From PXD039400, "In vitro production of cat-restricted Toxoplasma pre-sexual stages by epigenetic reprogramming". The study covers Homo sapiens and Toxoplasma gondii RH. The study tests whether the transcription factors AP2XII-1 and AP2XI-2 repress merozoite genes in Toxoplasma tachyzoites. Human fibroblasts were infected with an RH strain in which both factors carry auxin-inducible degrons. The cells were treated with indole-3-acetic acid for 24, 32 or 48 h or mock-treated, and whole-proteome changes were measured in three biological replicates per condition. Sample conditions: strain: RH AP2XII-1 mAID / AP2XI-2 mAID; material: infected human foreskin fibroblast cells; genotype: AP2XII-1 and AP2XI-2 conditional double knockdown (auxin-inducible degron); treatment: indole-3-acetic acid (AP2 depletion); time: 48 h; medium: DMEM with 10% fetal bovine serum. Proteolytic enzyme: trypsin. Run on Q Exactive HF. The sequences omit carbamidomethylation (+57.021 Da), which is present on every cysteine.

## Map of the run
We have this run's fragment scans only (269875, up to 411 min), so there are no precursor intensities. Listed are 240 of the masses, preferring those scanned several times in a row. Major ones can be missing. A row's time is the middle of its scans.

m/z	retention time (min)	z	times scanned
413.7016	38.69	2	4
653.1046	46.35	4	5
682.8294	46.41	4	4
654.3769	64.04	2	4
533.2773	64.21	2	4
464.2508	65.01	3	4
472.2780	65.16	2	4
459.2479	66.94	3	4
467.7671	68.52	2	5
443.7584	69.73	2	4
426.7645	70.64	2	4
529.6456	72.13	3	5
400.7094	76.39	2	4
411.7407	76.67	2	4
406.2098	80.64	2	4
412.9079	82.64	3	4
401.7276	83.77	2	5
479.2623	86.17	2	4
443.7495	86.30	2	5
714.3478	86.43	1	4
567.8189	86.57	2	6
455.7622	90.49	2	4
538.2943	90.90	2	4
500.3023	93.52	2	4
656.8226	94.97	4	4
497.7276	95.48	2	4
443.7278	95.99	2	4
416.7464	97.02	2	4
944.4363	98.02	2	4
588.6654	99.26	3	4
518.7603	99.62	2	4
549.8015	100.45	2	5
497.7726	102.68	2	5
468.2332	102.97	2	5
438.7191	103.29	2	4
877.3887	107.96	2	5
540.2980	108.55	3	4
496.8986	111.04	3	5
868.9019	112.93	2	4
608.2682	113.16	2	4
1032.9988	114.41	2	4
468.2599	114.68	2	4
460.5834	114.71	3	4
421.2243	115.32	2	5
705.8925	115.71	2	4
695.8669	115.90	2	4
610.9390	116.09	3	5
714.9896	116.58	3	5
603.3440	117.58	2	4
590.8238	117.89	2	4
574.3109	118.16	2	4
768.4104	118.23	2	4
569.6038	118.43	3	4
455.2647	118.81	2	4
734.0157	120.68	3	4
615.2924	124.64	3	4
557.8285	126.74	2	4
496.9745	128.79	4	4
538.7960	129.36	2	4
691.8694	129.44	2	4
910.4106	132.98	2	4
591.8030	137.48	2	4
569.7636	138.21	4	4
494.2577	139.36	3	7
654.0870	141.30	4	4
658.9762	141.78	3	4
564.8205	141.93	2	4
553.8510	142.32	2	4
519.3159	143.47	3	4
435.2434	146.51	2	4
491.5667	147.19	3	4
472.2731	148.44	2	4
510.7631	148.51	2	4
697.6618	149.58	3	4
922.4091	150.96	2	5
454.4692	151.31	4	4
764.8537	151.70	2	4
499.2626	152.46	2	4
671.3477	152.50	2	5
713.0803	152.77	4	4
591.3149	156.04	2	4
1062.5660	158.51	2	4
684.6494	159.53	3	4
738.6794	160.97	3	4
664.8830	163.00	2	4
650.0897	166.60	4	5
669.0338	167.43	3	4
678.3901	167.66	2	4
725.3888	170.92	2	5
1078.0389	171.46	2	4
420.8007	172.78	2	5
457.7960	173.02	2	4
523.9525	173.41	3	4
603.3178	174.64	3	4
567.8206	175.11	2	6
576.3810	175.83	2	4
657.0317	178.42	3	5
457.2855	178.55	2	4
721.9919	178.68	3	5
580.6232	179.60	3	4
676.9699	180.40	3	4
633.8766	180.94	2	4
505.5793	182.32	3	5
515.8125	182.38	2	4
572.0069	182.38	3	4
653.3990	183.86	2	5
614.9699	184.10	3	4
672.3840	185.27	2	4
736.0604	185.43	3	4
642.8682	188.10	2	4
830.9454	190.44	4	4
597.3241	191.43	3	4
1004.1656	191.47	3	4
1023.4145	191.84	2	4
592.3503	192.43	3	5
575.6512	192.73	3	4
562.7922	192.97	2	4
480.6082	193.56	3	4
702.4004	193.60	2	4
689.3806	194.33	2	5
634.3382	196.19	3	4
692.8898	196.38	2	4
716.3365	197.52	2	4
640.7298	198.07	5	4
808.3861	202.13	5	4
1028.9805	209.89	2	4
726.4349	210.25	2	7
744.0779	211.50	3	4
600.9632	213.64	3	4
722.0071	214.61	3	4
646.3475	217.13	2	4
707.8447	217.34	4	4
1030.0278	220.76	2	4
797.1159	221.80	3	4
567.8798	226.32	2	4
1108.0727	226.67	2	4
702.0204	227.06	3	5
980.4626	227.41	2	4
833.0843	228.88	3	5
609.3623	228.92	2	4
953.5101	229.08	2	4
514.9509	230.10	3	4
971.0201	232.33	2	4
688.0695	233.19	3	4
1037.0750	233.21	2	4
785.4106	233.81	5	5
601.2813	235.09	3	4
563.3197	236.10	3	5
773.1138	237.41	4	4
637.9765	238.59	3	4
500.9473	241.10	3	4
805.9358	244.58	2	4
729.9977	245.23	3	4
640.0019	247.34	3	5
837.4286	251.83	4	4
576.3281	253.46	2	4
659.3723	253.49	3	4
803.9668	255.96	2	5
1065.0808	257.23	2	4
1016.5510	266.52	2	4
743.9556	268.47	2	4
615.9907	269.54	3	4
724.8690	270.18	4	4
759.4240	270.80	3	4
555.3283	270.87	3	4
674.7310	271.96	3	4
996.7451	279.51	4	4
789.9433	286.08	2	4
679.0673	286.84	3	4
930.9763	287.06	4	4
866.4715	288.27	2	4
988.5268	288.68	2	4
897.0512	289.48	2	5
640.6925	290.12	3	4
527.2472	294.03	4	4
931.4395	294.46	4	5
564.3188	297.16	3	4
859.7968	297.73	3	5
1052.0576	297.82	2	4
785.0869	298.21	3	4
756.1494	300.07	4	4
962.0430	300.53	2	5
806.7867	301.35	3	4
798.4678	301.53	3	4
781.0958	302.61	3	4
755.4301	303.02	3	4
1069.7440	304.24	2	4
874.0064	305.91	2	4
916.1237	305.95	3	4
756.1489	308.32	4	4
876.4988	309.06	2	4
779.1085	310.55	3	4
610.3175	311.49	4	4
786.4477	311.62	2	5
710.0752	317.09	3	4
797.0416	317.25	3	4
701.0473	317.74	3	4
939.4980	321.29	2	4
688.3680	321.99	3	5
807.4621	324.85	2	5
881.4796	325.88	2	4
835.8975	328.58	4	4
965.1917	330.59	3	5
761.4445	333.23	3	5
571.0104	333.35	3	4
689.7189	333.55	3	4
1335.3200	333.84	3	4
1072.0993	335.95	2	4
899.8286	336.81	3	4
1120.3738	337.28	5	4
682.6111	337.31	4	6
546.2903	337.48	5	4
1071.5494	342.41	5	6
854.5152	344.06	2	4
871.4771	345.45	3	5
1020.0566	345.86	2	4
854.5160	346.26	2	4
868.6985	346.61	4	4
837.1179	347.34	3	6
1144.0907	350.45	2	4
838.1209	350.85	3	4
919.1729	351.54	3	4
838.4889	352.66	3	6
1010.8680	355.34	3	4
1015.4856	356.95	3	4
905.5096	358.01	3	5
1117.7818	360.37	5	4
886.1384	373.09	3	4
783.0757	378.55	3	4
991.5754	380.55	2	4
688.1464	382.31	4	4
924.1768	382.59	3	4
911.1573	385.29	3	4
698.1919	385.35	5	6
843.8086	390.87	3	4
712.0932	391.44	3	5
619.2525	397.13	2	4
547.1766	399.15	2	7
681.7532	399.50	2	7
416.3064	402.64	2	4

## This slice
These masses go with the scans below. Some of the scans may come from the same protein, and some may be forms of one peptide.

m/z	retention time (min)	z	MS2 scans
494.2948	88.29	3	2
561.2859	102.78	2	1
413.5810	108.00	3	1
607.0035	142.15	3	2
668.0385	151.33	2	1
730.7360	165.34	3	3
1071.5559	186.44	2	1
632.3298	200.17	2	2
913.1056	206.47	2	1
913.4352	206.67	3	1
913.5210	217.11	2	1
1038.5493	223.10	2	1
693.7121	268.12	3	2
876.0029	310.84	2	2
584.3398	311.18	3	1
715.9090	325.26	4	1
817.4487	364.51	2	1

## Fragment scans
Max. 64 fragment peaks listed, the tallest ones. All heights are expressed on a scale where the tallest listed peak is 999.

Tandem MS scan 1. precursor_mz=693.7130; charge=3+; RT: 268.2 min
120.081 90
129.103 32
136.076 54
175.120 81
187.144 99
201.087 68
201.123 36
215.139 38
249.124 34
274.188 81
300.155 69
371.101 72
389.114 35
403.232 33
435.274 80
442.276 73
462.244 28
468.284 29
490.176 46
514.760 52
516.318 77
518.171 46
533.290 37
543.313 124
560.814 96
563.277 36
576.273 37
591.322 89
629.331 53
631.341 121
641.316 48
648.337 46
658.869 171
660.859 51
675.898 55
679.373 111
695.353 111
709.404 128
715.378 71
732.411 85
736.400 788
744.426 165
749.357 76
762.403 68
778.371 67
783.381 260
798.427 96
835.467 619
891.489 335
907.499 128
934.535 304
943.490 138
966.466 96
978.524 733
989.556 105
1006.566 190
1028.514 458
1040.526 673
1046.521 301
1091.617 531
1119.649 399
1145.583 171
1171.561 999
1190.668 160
Annotated peaks:
ion	m/z
y1 +R	175.12
y3 +ID	403.23
y4 +I	516.32
y5 +Y	679.37
y6 +G	736.40
y7 +V	835.47
y8 +V	934.54
b10	1046.52
b11 +V	1145.58
b10-H2O	1028.51
b10-H2O^2	514.76
PDDITV internal	641.32
Imm-Y	136.08
Hits: {"VYGGKPDDITVVVGYIIDR": "very likely"}

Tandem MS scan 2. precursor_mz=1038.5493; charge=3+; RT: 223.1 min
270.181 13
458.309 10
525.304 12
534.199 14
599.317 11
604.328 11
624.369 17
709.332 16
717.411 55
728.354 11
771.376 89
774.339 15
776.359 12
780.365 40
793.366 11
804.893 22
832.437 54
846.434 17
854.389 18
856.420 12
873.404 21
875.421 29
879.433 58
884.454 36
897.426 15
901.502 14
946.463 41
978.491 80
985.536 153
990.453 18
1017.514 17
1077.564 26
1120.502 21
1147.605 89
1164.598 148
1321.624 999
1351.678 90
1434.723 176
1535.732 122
Annotated peaks: nothing assigned
Hits: not identified

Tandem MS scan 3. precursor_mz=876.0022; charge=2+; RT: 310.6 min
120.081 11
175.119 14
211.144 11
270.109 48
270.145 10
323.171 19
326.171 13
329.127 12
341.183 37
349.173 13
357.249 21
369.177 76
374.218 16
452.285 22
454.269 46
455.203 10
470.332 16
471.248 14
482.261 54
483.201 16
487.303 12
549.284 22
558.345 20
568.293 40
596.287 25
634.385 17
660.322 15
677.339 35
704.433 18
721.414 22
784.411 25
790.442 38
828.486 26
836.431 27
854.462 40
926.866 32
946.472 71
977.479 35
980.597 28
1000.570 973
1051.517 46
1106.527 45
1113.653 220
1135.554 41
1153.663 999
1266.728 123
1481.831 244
Annotated peaks:
ion	m/z
y3 +SDK	349.17
y5 +SI	549.28
y6 +Q	677.34
y7 +L	790.44
y9 +PL	1000.57
y10 +L	1113.65
y14	1481.83
y6-NH3	660.32
LP internal	211.14
PGD internal	270.11
PGDV internal	369.18
PLLQ internal	452.29
PGDVL internal	482.26
Hits: {"GVLPGDVLPLLQSISDK": "very likely"}

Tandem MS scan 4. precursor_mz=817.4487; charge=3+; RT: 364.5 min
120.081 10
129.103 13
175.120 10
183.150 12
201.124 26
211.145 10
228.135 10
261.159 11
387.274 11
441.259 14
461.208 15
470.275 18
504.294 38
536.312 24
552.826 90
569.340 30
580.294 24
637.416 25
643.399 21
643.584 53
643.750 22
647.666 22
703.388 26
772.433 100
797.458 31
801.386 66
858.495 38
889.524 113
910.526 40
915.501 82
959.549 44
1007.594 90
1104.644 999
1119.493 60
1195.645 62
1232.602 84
Annotated peaks:
ion	m/z
y4	470.28
y5 +V	569.34
y7 +ID	797.46
y8 +L	910.53
y9 +P	1007.59
y9^2	504.29
y10 +P	1104.64
y10^2	552.83
b10	1119.49
b11 +L	1232.60
y1-H2O	129.10
b8-H2O	801.39
LP-CO internal	183.15
LP internal	211.15
NL internal	228.14
PPLID internal	536.31
Hits: {"SAM(+15.99)EGLTIWNLLPPLIDVHSVK picked at isotope +1": "very likely"}

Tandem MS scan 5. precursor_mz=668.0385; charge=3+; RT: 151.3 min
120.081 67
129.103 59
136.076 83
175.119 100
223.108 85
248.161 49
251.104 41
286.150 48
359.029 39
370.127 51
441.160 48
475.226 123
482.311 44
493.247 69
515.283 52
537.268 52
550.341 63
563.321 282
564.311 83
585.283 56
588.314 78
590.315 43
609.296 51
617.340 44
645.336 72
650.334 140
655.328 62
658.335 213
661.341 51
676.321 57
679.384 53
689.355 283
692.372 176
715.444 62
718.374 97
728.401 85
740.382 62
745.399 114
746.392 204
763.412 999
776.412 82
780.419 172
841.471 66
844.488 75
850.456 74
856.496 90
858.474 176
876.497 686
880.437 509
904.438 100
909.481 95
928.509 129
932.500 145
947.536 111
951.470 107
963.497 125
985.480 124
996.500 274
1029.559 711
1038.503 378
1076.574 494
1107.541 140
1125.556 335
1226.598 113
Annotated peaks:
ion	m/z
y2 +TK	248.16
y5 +NID	590.32
y9	932.50
y10 +P	1029.56
y10^2	515.28
b7	763.41
b8 +L	876.50
b11^2 +PPG	564.31
b18^2	928.51
y1-H2O	129.10
b6-NH3	617.34
b7-H2O	745.40
b7-NH3	746.39
Hits: {"QLHALAELPPGATLNIDTK": "near certain"}

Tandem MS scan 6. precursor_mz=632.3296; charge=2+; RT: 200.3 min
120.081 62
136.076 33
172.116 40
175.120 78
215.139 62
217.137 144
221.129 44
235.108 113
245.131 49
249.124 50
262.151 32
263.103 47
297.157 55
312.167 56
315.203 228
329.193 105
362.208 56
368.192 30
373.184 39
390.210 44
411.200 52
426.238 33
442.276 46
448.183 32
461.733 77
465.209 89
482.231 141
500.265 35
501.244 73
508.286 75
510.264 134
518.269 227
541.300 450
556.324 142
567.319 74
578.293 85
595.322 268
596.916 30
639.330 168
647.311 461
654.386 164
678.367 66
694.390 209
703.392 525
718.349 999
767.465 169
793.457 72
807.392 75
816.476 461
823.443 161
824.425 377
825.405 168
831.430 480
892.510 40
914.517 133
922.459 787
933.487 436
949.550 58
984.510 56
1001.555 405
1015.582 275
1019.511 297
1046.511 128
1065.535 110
Annotated peaks:
ion	m/z
y1 +R	175.12
y3 +PG	329.19
y4 +L	442.28
y5 +N	556.32
y6 +F	703.39
y7 +L	816.48
y9 +GQ	1001.56
b2 +DF	263.10
b4 +GQ	448.18
y3-NH3	312.17
a2	235.11
Imm-F	120.08
Hits: {"DFGQLFNLPGR": "near certain"}

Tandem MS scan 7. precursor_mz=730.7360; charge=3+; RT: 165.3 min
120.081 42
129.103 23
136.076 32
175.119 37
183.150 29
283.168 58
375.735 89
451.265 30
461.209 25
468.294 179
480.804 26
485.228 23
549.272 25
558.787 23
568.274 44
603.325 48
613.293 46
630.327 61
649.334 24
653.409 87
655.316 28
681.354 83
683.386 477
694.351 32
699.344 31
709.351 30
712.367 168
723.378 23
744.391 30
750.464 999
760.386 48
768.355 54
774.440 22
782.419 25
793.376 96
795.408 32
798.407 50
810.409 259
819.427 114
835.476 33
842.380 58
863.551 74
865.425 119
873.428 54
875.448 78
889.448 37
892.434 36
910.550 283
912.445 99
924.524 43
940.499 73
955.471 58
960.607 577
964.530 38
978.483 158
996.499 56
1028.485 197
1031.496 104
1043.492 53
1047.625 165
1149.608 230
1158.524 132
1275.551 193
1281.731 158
Annotated peaks:
ion	m/z
y1 +R	175.12
y4 +PPV	468.29
y6 +GK	653.41
y7 +P	750.46
y7^2	375.74
y8 +L	863.55
y9 +P	960.61
y9^2	480.80
y10 +S	1047.63
y12 +SF	1281.73
b5	568.27
b6 +L	681.35
b7 +E	810.41
b9 +VS	996.50
y4-NH3	451.27
b7-NH3	793.38
b8-NH3	892.43
b9-H2O	978.48
a2	183.15
Imm-F	120.08
Hits: {"PLNQDLEVSFSPLPGKPPVR": "near certain"}

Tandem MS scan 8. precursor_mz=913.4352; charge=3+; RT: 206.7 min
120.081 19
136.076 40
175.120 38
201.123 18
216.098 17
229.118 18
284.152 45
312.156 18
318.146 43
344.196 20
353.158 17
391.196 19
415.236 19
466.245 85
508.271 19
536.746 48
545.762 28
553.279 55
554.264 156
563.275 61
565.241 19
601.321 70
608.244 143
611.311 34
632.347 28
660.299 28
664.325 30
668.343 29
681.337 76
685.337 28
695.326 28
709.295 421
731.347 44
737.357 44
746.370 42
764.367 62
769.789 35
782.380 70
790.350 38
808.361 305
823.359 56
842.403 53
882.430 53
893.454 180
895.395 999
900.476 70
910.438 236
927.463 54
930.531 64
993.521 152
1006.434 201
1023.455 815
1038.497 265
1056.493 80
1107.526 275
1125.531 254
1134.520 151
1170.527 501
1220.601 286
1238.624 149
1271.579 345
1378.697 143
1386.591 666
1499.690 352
Annotated peaks:
ion	m/z
y1 +R	175.12
y3 +TD	391.20
y5 +GC	608.24
y6 +T	709.30
y7 +V	808.36
y8 +S	895.40
y9 +Q	1023.46
y10 +F	1170.53
y11 +T	1271.58
y12 +D	1386.59
y13 +L	1499.69
b3 +GSA	216.10
b4 +H	353.16
b5 +L	466.25
b6 +S	553.28
b7 +Q	681.34
b8 +T	782.38
b9 +Q	910.44
b10 +Q	1038.50
b11 +S	1125.53
b11^2	563.28
b12 +L	1238.62
y7-H2O	790.35
y9-NH3	1006.43
b8-H2O	764.37
b11-H2O	1107.53
b11-H2O^2	554.26
b12-H2O	1220.60
LS internal	201.12
LD internal	229.12
Imm-F	120.08
Hits: {"GSAHLSQTQQSLLDTFQSVTGCTDR picked at isotope +1": "near certain"}

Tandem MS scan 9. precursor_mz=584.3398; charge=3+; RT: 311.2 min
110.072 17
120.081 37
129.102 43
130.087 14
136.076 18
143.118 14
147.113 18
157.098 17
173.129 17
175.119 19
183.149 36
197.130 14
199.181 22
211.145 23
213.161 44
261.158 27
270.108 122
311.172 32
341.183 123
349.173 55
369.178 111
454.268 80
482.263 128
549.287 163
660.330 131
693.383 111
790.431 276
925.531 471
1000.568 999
The same neutral mass as scan 3, at another charge. The peaks in common include scan 3's y3, y5, y7 and y9.
Annotated peaks:
ion	m/z
y1 +K	147.11
y3 +SD	349.17
y5 +SI	549.29
y7 +LQ	790.43
y9 +PL	1000.57
b2 +GV	157.10
y1-NH3	130.09
a2	129.10
LP-CO internal	183.15
LP internal	211.15
VL internal	213.16
PGD internal	270.11
PGDV internal	369.18
PGDVL internal	482.26
Hits: {"GVLPGDVLPLLQSISDK": "very likely"}

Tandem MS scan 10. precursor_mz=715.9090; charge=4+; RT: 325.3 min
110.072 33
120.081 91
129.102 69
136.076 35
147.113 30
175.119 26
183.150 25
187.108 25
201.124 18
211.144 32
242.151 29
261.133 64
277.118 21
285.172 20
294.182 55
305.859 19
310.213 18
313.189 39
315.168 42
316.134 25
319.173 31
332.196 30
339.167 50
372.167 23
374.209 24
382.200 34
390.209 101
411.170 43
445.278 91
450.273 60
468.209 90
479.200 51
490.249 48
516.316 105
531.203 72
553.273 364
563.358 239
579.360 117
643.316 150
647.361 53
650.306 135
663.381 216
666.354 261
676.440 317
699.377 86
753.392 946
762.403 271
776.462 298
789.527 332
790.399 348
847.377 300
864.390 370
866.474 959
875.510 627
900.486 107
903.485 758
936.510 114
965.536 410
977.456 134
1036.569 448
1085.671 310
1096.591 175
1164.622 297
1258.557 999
Annotated peaks:
ion	m/z
y1 +K	147.11
y3 +QG	332.20
y4 +L	445.28
y5 +A	516.32
y6 +F	663.38
y7 +I	776.46
y10 +PLV	1085.67
b2 +QR	285.17
b6	790.40
b7 +I	903.49
y1-H2O	129.10
y2-NH3	187.11
y3-NH3	315.17
b19-NH3^2	1164.62
a6	762.40
PLV internal	310.21
ALQ internal	313.19
FHS internal	372.17
PYI internal	374.21
Imm-H	110.07
Imm-F	120.08
Imm-Y	136.08
Hits: {"QRPNFFIKPYIFHSPLVIFALQGK": "very likely"}

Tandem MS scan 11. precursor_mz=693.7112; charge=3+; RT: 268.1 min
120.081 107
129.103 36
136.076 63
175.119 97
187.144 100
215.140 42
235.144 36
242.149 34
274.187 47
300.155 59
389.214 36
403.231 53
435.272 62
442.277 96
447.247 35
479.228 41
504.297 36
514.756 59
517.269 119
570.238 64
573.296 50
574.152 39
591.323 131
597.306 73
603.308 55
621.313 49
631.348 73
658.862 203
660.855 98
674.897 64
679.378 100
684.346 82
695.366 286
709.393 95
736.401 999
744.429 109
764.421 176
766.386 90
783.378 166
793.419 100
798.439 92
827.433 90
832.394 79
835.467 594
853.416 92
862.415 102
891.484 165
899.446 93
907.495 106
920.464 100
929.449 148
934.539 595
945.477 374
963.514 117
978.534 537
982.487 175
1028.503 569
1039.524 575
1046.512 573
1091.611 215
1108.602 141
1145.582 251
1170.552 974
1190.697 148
The same precursor as scan 1 and at about the same time. Shared peaks include that scan's b10, b11, y1, y3, y5, y6, y7 and y8.
Annotated peaks:
ion	m/z
y1 +R	175.12
y3 +ID	403.23
y5 +YI	679.38
y6 +G	736.40
y7 +V	835.47
y8 +V	934.54
b8	832.39
b9 +I	945.48
b10 +T	1046.51
b11 +V	1145.58
b11^2	573.30
b10-H2O	1028.50
b10-H2O^2	514.76
a2	235.14
IT-CO internal	187.14
IT internal	215.14
Imm-Y	136.08
Hits: {"VYGGKPDDITVVVGYIIDR": "near certain"}

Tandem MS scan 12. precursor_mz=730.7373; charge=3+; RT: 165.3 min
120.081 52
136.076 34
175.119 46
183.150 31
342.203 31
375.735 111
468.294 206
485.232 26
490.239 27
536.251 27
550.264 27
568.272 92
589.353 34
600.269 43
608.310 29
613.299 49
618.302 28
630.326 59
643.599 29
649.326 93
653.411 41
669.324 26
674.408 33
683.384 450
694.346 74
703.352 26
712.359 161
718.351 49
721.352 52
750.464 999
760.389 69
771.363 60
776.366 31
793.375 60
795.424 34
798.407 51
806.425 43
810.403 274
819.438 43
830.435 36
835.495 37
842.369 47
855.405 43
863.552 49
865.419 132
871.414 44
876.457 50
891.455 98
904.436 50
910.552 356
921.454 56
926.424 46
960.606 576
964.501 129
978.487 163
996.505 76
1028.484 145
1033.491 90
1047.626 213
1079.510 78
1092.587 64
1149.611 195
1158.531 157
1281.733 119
Same precursor as scan 7 and at about the same time. Recurring here: that scan's y4, y6, y7, y7^2, y8, y9, y10 and y12.
Annotated peaks:
ion	m/z
y1 +R	175.12
y4 +PPV	468.29
y6 +GK	653.41
y7 +P	750.46
y7^2	375.74
y8 +L	863.55
y9 +P	960.61
y10 +S	1047.63
y12 +SF	1281.73
b5	568.27
b7 +LE	810.40
b9 +VS	996.51
b5-H2O	550.26
b7-NH3	793.38
b8-H2O	891.46
b9-H2O	978.49
a2	183.15
LEV internal	342.20
Imm-F	120.08
Hits: {"PLNQDLEVSFSPLPGKPPVR": "near certain"}

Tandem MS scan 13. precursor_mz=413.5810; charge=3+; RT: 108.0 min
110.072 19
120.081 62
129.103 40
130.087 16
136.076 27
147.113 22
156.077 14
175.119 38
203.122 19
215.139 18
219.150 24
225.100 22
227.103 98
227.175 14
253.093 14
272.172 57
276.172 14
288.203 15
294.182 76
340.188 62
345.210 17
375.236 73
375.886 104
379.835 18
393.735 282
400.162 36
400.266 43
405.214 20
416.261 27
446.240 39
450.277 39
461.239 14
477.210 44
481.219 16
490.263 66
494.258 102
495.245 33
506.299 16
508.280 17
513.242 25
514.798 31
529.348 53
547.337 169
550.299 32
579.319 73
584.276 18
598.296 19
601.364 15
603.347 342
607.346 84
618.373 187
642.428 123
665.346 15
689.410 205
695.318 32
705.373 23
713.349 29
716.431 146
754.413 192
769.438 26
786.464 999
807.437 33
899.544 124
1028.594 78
Annotated peaks:
ion	m/z
y1 +R	175.12
y2 +P	272.17
y3 +K	400.27
y4 +F	547.34
y5 +A	618.37
y6 +A	689.41
y6^2	345.21
y7 +P	786.46
y7^2	393.74
y8 +L	899.54
y8^2	450.28
y9 +E	1028.59
y9^2	514.80
y10^3 +P	375.89
b3 +IPE	340.19
y7-NH3	769.44
b6-H2O	603.35
PE internal	227.10
FK internal	276.17
PELPA internal	508.28
PELPAA internal	579.32
Imm-F	120.08
Hits: {"IPELPAAFKPR": "near certain"}

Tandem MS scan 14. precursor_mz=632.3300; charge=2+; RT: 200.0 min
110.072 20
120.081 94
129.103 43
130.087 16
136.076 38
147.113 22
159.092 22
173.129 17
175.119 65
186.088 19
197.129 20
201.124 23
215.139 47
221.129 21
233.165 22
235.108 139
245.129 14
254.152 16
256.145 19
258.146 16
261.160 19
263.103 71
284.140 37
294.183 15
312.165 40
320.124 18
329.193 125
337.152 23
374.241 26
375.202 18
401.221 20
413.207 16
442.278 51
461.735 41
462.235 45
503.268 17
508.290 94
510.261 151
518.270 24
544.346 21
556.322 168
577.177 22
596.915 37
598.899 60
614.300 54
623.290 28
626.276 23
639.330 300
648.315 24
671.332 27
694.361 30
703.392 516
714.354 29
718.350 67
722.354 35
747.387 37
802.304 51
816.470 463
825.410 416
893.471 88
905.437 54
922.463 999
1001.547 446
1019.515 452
The same precursor as scan 6 and at about the same time. The peaks in common include that scan's b2, y1, y3, y4, y5, y6, y7 and y9.
Annotated peaks:
ion	m/z
y1 +R	175.12
y3 +PG	329.19
y4 +L	442.28
y5 +N	556.32
y6 +F	703.39
y7 +L	816.47
y9 +GQ	1001.55
b2 +DF	263.10
b3 +G	320.12
y3-NH3	312.17
a2	235.11
LFN internal	375.20
Imm-F	120.08
Hits: {"DFGQLFNLPGR": "near certain"}

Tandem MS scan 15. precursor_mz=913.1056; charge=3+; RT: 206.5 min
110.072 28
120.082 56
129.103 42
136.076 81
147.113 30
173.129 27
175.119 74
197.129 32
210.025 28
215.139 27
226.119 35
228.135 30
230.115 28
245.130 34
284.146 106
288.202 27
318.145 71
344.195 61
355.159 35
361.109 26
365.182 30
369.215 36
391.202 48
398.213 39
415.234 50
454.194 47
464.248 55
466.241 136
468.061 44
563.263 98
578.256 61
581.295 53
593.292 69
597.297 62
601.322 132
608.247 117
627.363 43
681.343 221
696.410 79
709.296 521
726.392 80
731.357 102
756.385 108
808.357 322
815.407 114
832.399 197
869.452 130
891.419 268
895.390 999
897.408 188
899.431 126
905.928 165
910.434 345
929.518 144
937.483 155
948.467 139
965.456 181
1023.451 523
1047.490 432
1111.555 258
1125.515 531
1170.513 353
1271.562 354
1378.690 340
Annotated peaks:
ion	m/z
y1 +R	175.12
y5	608.25
y6 +T	709.30
y7 +V	808.36
y8 +S	895.39
y9 +Q	1023.45
y10 +F	1170.51
y11 +T	1271.56
b5	466.24
b7 +SQ	681.34
b9 +TQ	910.43
b11 +QS	1125.52
b11^2	563.26
b18^2	965.46
y16-NH3^2	905.93
QT internal	230.12
Imm-H	110.07
Imm-F	120.08
Hits: {"GSAHLSQTQQSLLDTFQSVTGCTDR": "near certain"}

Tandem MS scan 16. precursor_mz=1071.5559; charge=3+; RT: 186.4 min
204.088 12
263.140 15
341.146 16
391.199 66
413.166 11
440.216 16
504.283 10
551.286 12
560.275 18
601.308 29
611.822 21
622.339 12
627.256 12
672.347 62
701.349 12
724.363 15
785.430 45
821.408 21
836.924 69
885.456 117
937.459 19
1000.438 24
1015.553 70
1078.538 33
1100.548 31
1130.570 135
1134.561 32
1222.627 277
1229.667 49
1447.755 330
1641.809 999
Annotated peaks:
ion	m/z
y7	601.31
y8 +A	672.35
y9 +I	785.43
y13	1222.63
y13^2	611.82
y15 +PQ	1447.76
PDQ internal	341.15
PDQV internal	440.22
PGPWIA internal	622.34
Hits: {"LIPSQSPQQLYAPDQVPQPGPWIAGPTGGGR": "toss-up"}

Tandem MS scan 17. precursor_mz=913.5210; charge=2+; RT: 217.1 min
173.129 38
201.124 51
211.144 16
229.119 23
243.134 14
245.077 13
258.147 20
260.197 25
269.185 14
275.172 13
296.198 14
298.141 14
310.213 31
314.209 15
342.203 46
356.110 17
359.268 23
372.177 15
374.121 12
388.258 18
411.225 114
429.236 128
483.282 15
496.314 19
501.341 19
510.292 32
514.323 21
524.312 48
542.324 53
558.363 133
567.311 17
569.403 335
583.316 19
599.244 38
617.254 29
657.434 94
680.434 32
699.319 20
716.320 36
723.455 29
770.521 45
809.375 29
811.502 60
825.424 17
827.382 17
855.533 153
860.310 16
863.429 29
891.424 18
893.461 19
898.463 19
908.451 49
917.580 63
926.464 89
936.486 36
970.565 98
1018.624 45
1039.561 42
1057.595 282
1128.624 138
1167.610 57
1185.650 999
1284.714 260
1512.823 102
Annotated peaks:
ion	m/z
y2 +LK	260.20
y3 +V	359.27
y5 +PL	569.40
y8 +GTQ	855.53
y9 +D	970.57
y10 +S	1057.60
y11 +A	1128.62
y12 +G	1185.65
y13 +V	1284.71
y15 +DL	1512.82
b2 +SI	201.12
b3 +I	314.21
b4 +D	429.24
b5 +L	542.32
y6-NH3	680.43
b3-H2O	296.20
b4-H2O	411.23
b5-H2O	524.31
a2	173.13
a5	514.32
PL internal	211.14
ID internal	229.12
PLV internal	310.21
IID internal	342.20
Hits: {"SIIDLVGASDGTQPLVLK": "near certain"}
Likely also present: LEEEDEDEEDGESGCTFLVGLIQK, charge 3, m/z 914.41; its peaks: b2 243.13, y2 275.17, b3 372.18, y3 388.26, y4 501.34, y5 558.36, y6 657.43, y7 770.52, y8 917.58

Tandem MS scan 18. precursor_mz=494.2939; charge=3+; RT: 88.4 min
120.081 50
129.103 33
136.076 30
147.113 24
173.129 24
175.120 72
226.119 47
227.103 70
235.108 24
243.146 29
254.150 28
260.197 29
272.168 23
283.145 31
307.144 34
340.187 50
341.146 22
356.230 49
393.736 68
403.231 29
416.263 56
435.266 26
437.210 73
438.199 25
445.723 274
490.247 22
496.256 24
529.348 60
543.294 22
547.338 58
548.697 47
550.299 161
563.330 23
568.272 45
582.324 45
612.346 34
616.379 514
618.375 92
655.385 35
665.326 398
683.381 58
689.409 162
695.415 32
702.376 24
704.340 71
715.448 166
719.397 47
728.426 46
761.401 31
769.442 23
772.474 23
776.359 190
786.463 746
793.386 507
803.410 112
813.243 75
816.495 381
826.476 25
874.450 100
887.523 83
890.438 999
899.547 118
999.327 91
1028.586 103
Compared with scan 13, this peptide measures about 242.14 Da heavier. The peaks in common include scan 13's y2, y4, y5, y6, y7, y7^2, y8 and y9. Shifted by that mass: that scan's b3 to 582.32 (b5 here).
Annotated peaks:
ion	m/z
y1 +R	175.12
y2 +P	272.17
y4 +FK	547.34
y5 +A	618.38
y6 +A	689.41
y7 +P	786.46
y7^2	393.74
y8 +L	899.55
y9 +E	1028.59
y10^2 +P	563.33
b2 +NK	243.15
b3 +I	356.23
b5 +PE	582.32
b6 +L	695.42
y7-NH3	769.44
b2-NH3	226.12
b4-H2O	435.27
IPE internal	340.19
Imm-F	120.08
Hits: {"NKIPELPAAFKPR": "near certain"}
Likely also present: VATVSLAGLR, charge 2, m/z 493.80; its peaks: y4 416.26, y5 529.35, y6 616.38, y7 715.45, y8 816.50

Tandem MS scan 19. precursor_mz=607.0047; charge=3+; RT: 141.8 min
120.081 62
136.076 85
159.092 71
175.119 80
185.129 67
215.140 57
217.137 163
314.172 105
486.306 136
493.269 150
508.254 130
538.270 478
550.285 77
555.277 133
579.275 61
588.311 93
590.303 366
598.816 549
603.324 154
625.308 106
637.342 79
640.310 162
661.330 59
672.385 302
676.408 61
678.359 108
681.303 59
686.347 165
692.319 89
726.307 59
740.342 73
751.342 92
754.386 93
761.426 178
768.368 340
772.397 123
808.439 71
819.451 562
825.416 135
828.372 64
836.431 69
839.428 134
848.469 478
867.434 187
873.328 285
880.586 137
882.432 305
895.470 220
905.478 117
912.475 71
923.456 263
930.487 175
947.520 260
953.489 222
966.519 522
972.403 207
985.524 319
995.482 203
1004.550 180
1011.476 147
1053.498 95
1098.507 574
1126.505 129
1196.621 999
Annotated peaks:
ion	m/z
y1 +R	175.12
y7	848.47
y8 +H	985.52
y8^2	493.27
y9^2 +N	550.29
y10 +P	1196.62
y10^2	598.82
b2 +LA	185.13
b3 +E	314.17
y10-NH3^2	590.30
Hits: {"LAELPVPNHSSCLLIR": "near certain"}

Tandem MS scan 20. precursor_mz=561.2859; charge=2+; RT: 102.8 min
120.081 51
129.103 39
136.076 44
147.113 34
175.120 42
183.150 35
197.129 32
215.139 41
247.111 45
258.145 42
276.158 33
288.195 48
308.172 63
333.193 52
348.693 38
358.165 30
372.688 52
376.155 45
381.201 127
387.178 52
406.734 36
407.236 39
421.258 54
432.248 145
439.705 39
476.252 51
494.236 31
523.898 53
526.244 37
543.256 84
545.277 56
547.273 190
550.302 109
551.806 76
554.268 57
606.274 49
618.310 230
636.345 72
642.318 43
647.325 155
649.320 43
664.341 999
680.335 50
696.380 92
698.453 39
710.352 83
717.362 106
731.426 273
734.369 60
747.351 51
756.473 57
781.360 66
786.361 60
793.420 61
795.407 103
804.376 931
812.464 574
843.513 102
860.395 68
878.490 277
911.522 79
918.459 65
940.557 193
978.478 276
Annotated peaks: nothing assigned
Hits: unknown

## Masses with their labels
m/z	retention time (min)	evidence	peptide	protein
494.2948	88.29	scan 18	NKIPELPAAFKPR	Rhoptry neck protein 8 (B7UDF2)
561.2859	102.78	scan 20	unknown	-
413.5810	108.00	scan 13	IPELPAAFKPR	Rhoptry neck protein 8 (B7UDF2)
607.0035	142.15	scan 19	LAELPVPNHSSCLLIR	Rhoptry neck protein 8 (B7UDF2)
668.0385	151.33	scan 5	QLHALAELPPGATLNIDTK	Rhoptry neck protein 8 (B7UDF2)
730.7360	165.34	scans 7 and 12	PLNQDLEVSFSPLPGKPPVR	Rhoptry neck protein 8 (B7UDF2)
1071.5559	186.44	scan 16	LIPSQSPQQLYAPDQVPQPGPWIAGPTGGGR (uncertain)	Rhoptry neck protein 8 (B7UDF2), if the peptide is right
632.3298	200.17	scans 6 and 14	DFGQLFNLPGR	Rhoptry neck protein 8 (B7UDF2)
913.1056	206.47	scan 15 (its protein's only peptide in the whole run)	GSAHLSQTQQSLLDTFQSVTGCTDR	Defective in cullin neddylation protein (B9PW09) (rests on one peptide)
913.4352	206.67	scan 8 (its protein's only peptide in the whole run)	GSAHLSQTQQSLLDTFQSVTGCTDR picked at isotope +1	Defective in cullin neddylation protein (B9PW09) (rests on one peptide)
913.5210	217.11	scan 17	SIIDLVGASDGTQPLVLK	Rhoptry neck protein 8 (B7UDF2)
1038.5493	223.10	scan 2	unknown	-
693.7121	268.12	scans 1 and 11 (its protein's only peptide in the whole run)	VYGGKPDDITVVVGYIIDR	Protein phosphatase (B9QKL4) (rests on one peptide)
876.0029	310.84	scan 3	GVLPGDVLPLLQSISDK	Rhoptry neck protein 8 (B7UDF2)
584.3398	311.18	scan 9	GVLPGDVLPLLQSISDK	Rhoptry neck protein 8 (B7UDF2)
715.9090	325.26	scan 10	QRPNFFIKPYIFHSPLVIFALQGK	Rhoptry neck protein 8 (B7UDF2)
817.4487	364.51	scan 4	SAM(+15.99)EGLTIWNLLPPLIDVHSVK picked at isotope +1	Rhoptry neck protein 8 (B7UDF2)

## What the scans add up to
- Scans 3, 4, 5, 6, 7, 9, 10, 12, 13, 14, 17, 18 and 19: 10 peptides of Rhoptry neck protein 8 (TGRH88_017600, B7UDF2, Toxoplasma gondii). These scans cover residues 2349-2359, 2364-2400, 2415-2433, 2610-2627, 2652-2673, 2723-2735, 2825-2840 and 2848-2871 of its 2980 residues. Scan 16 may belong here too.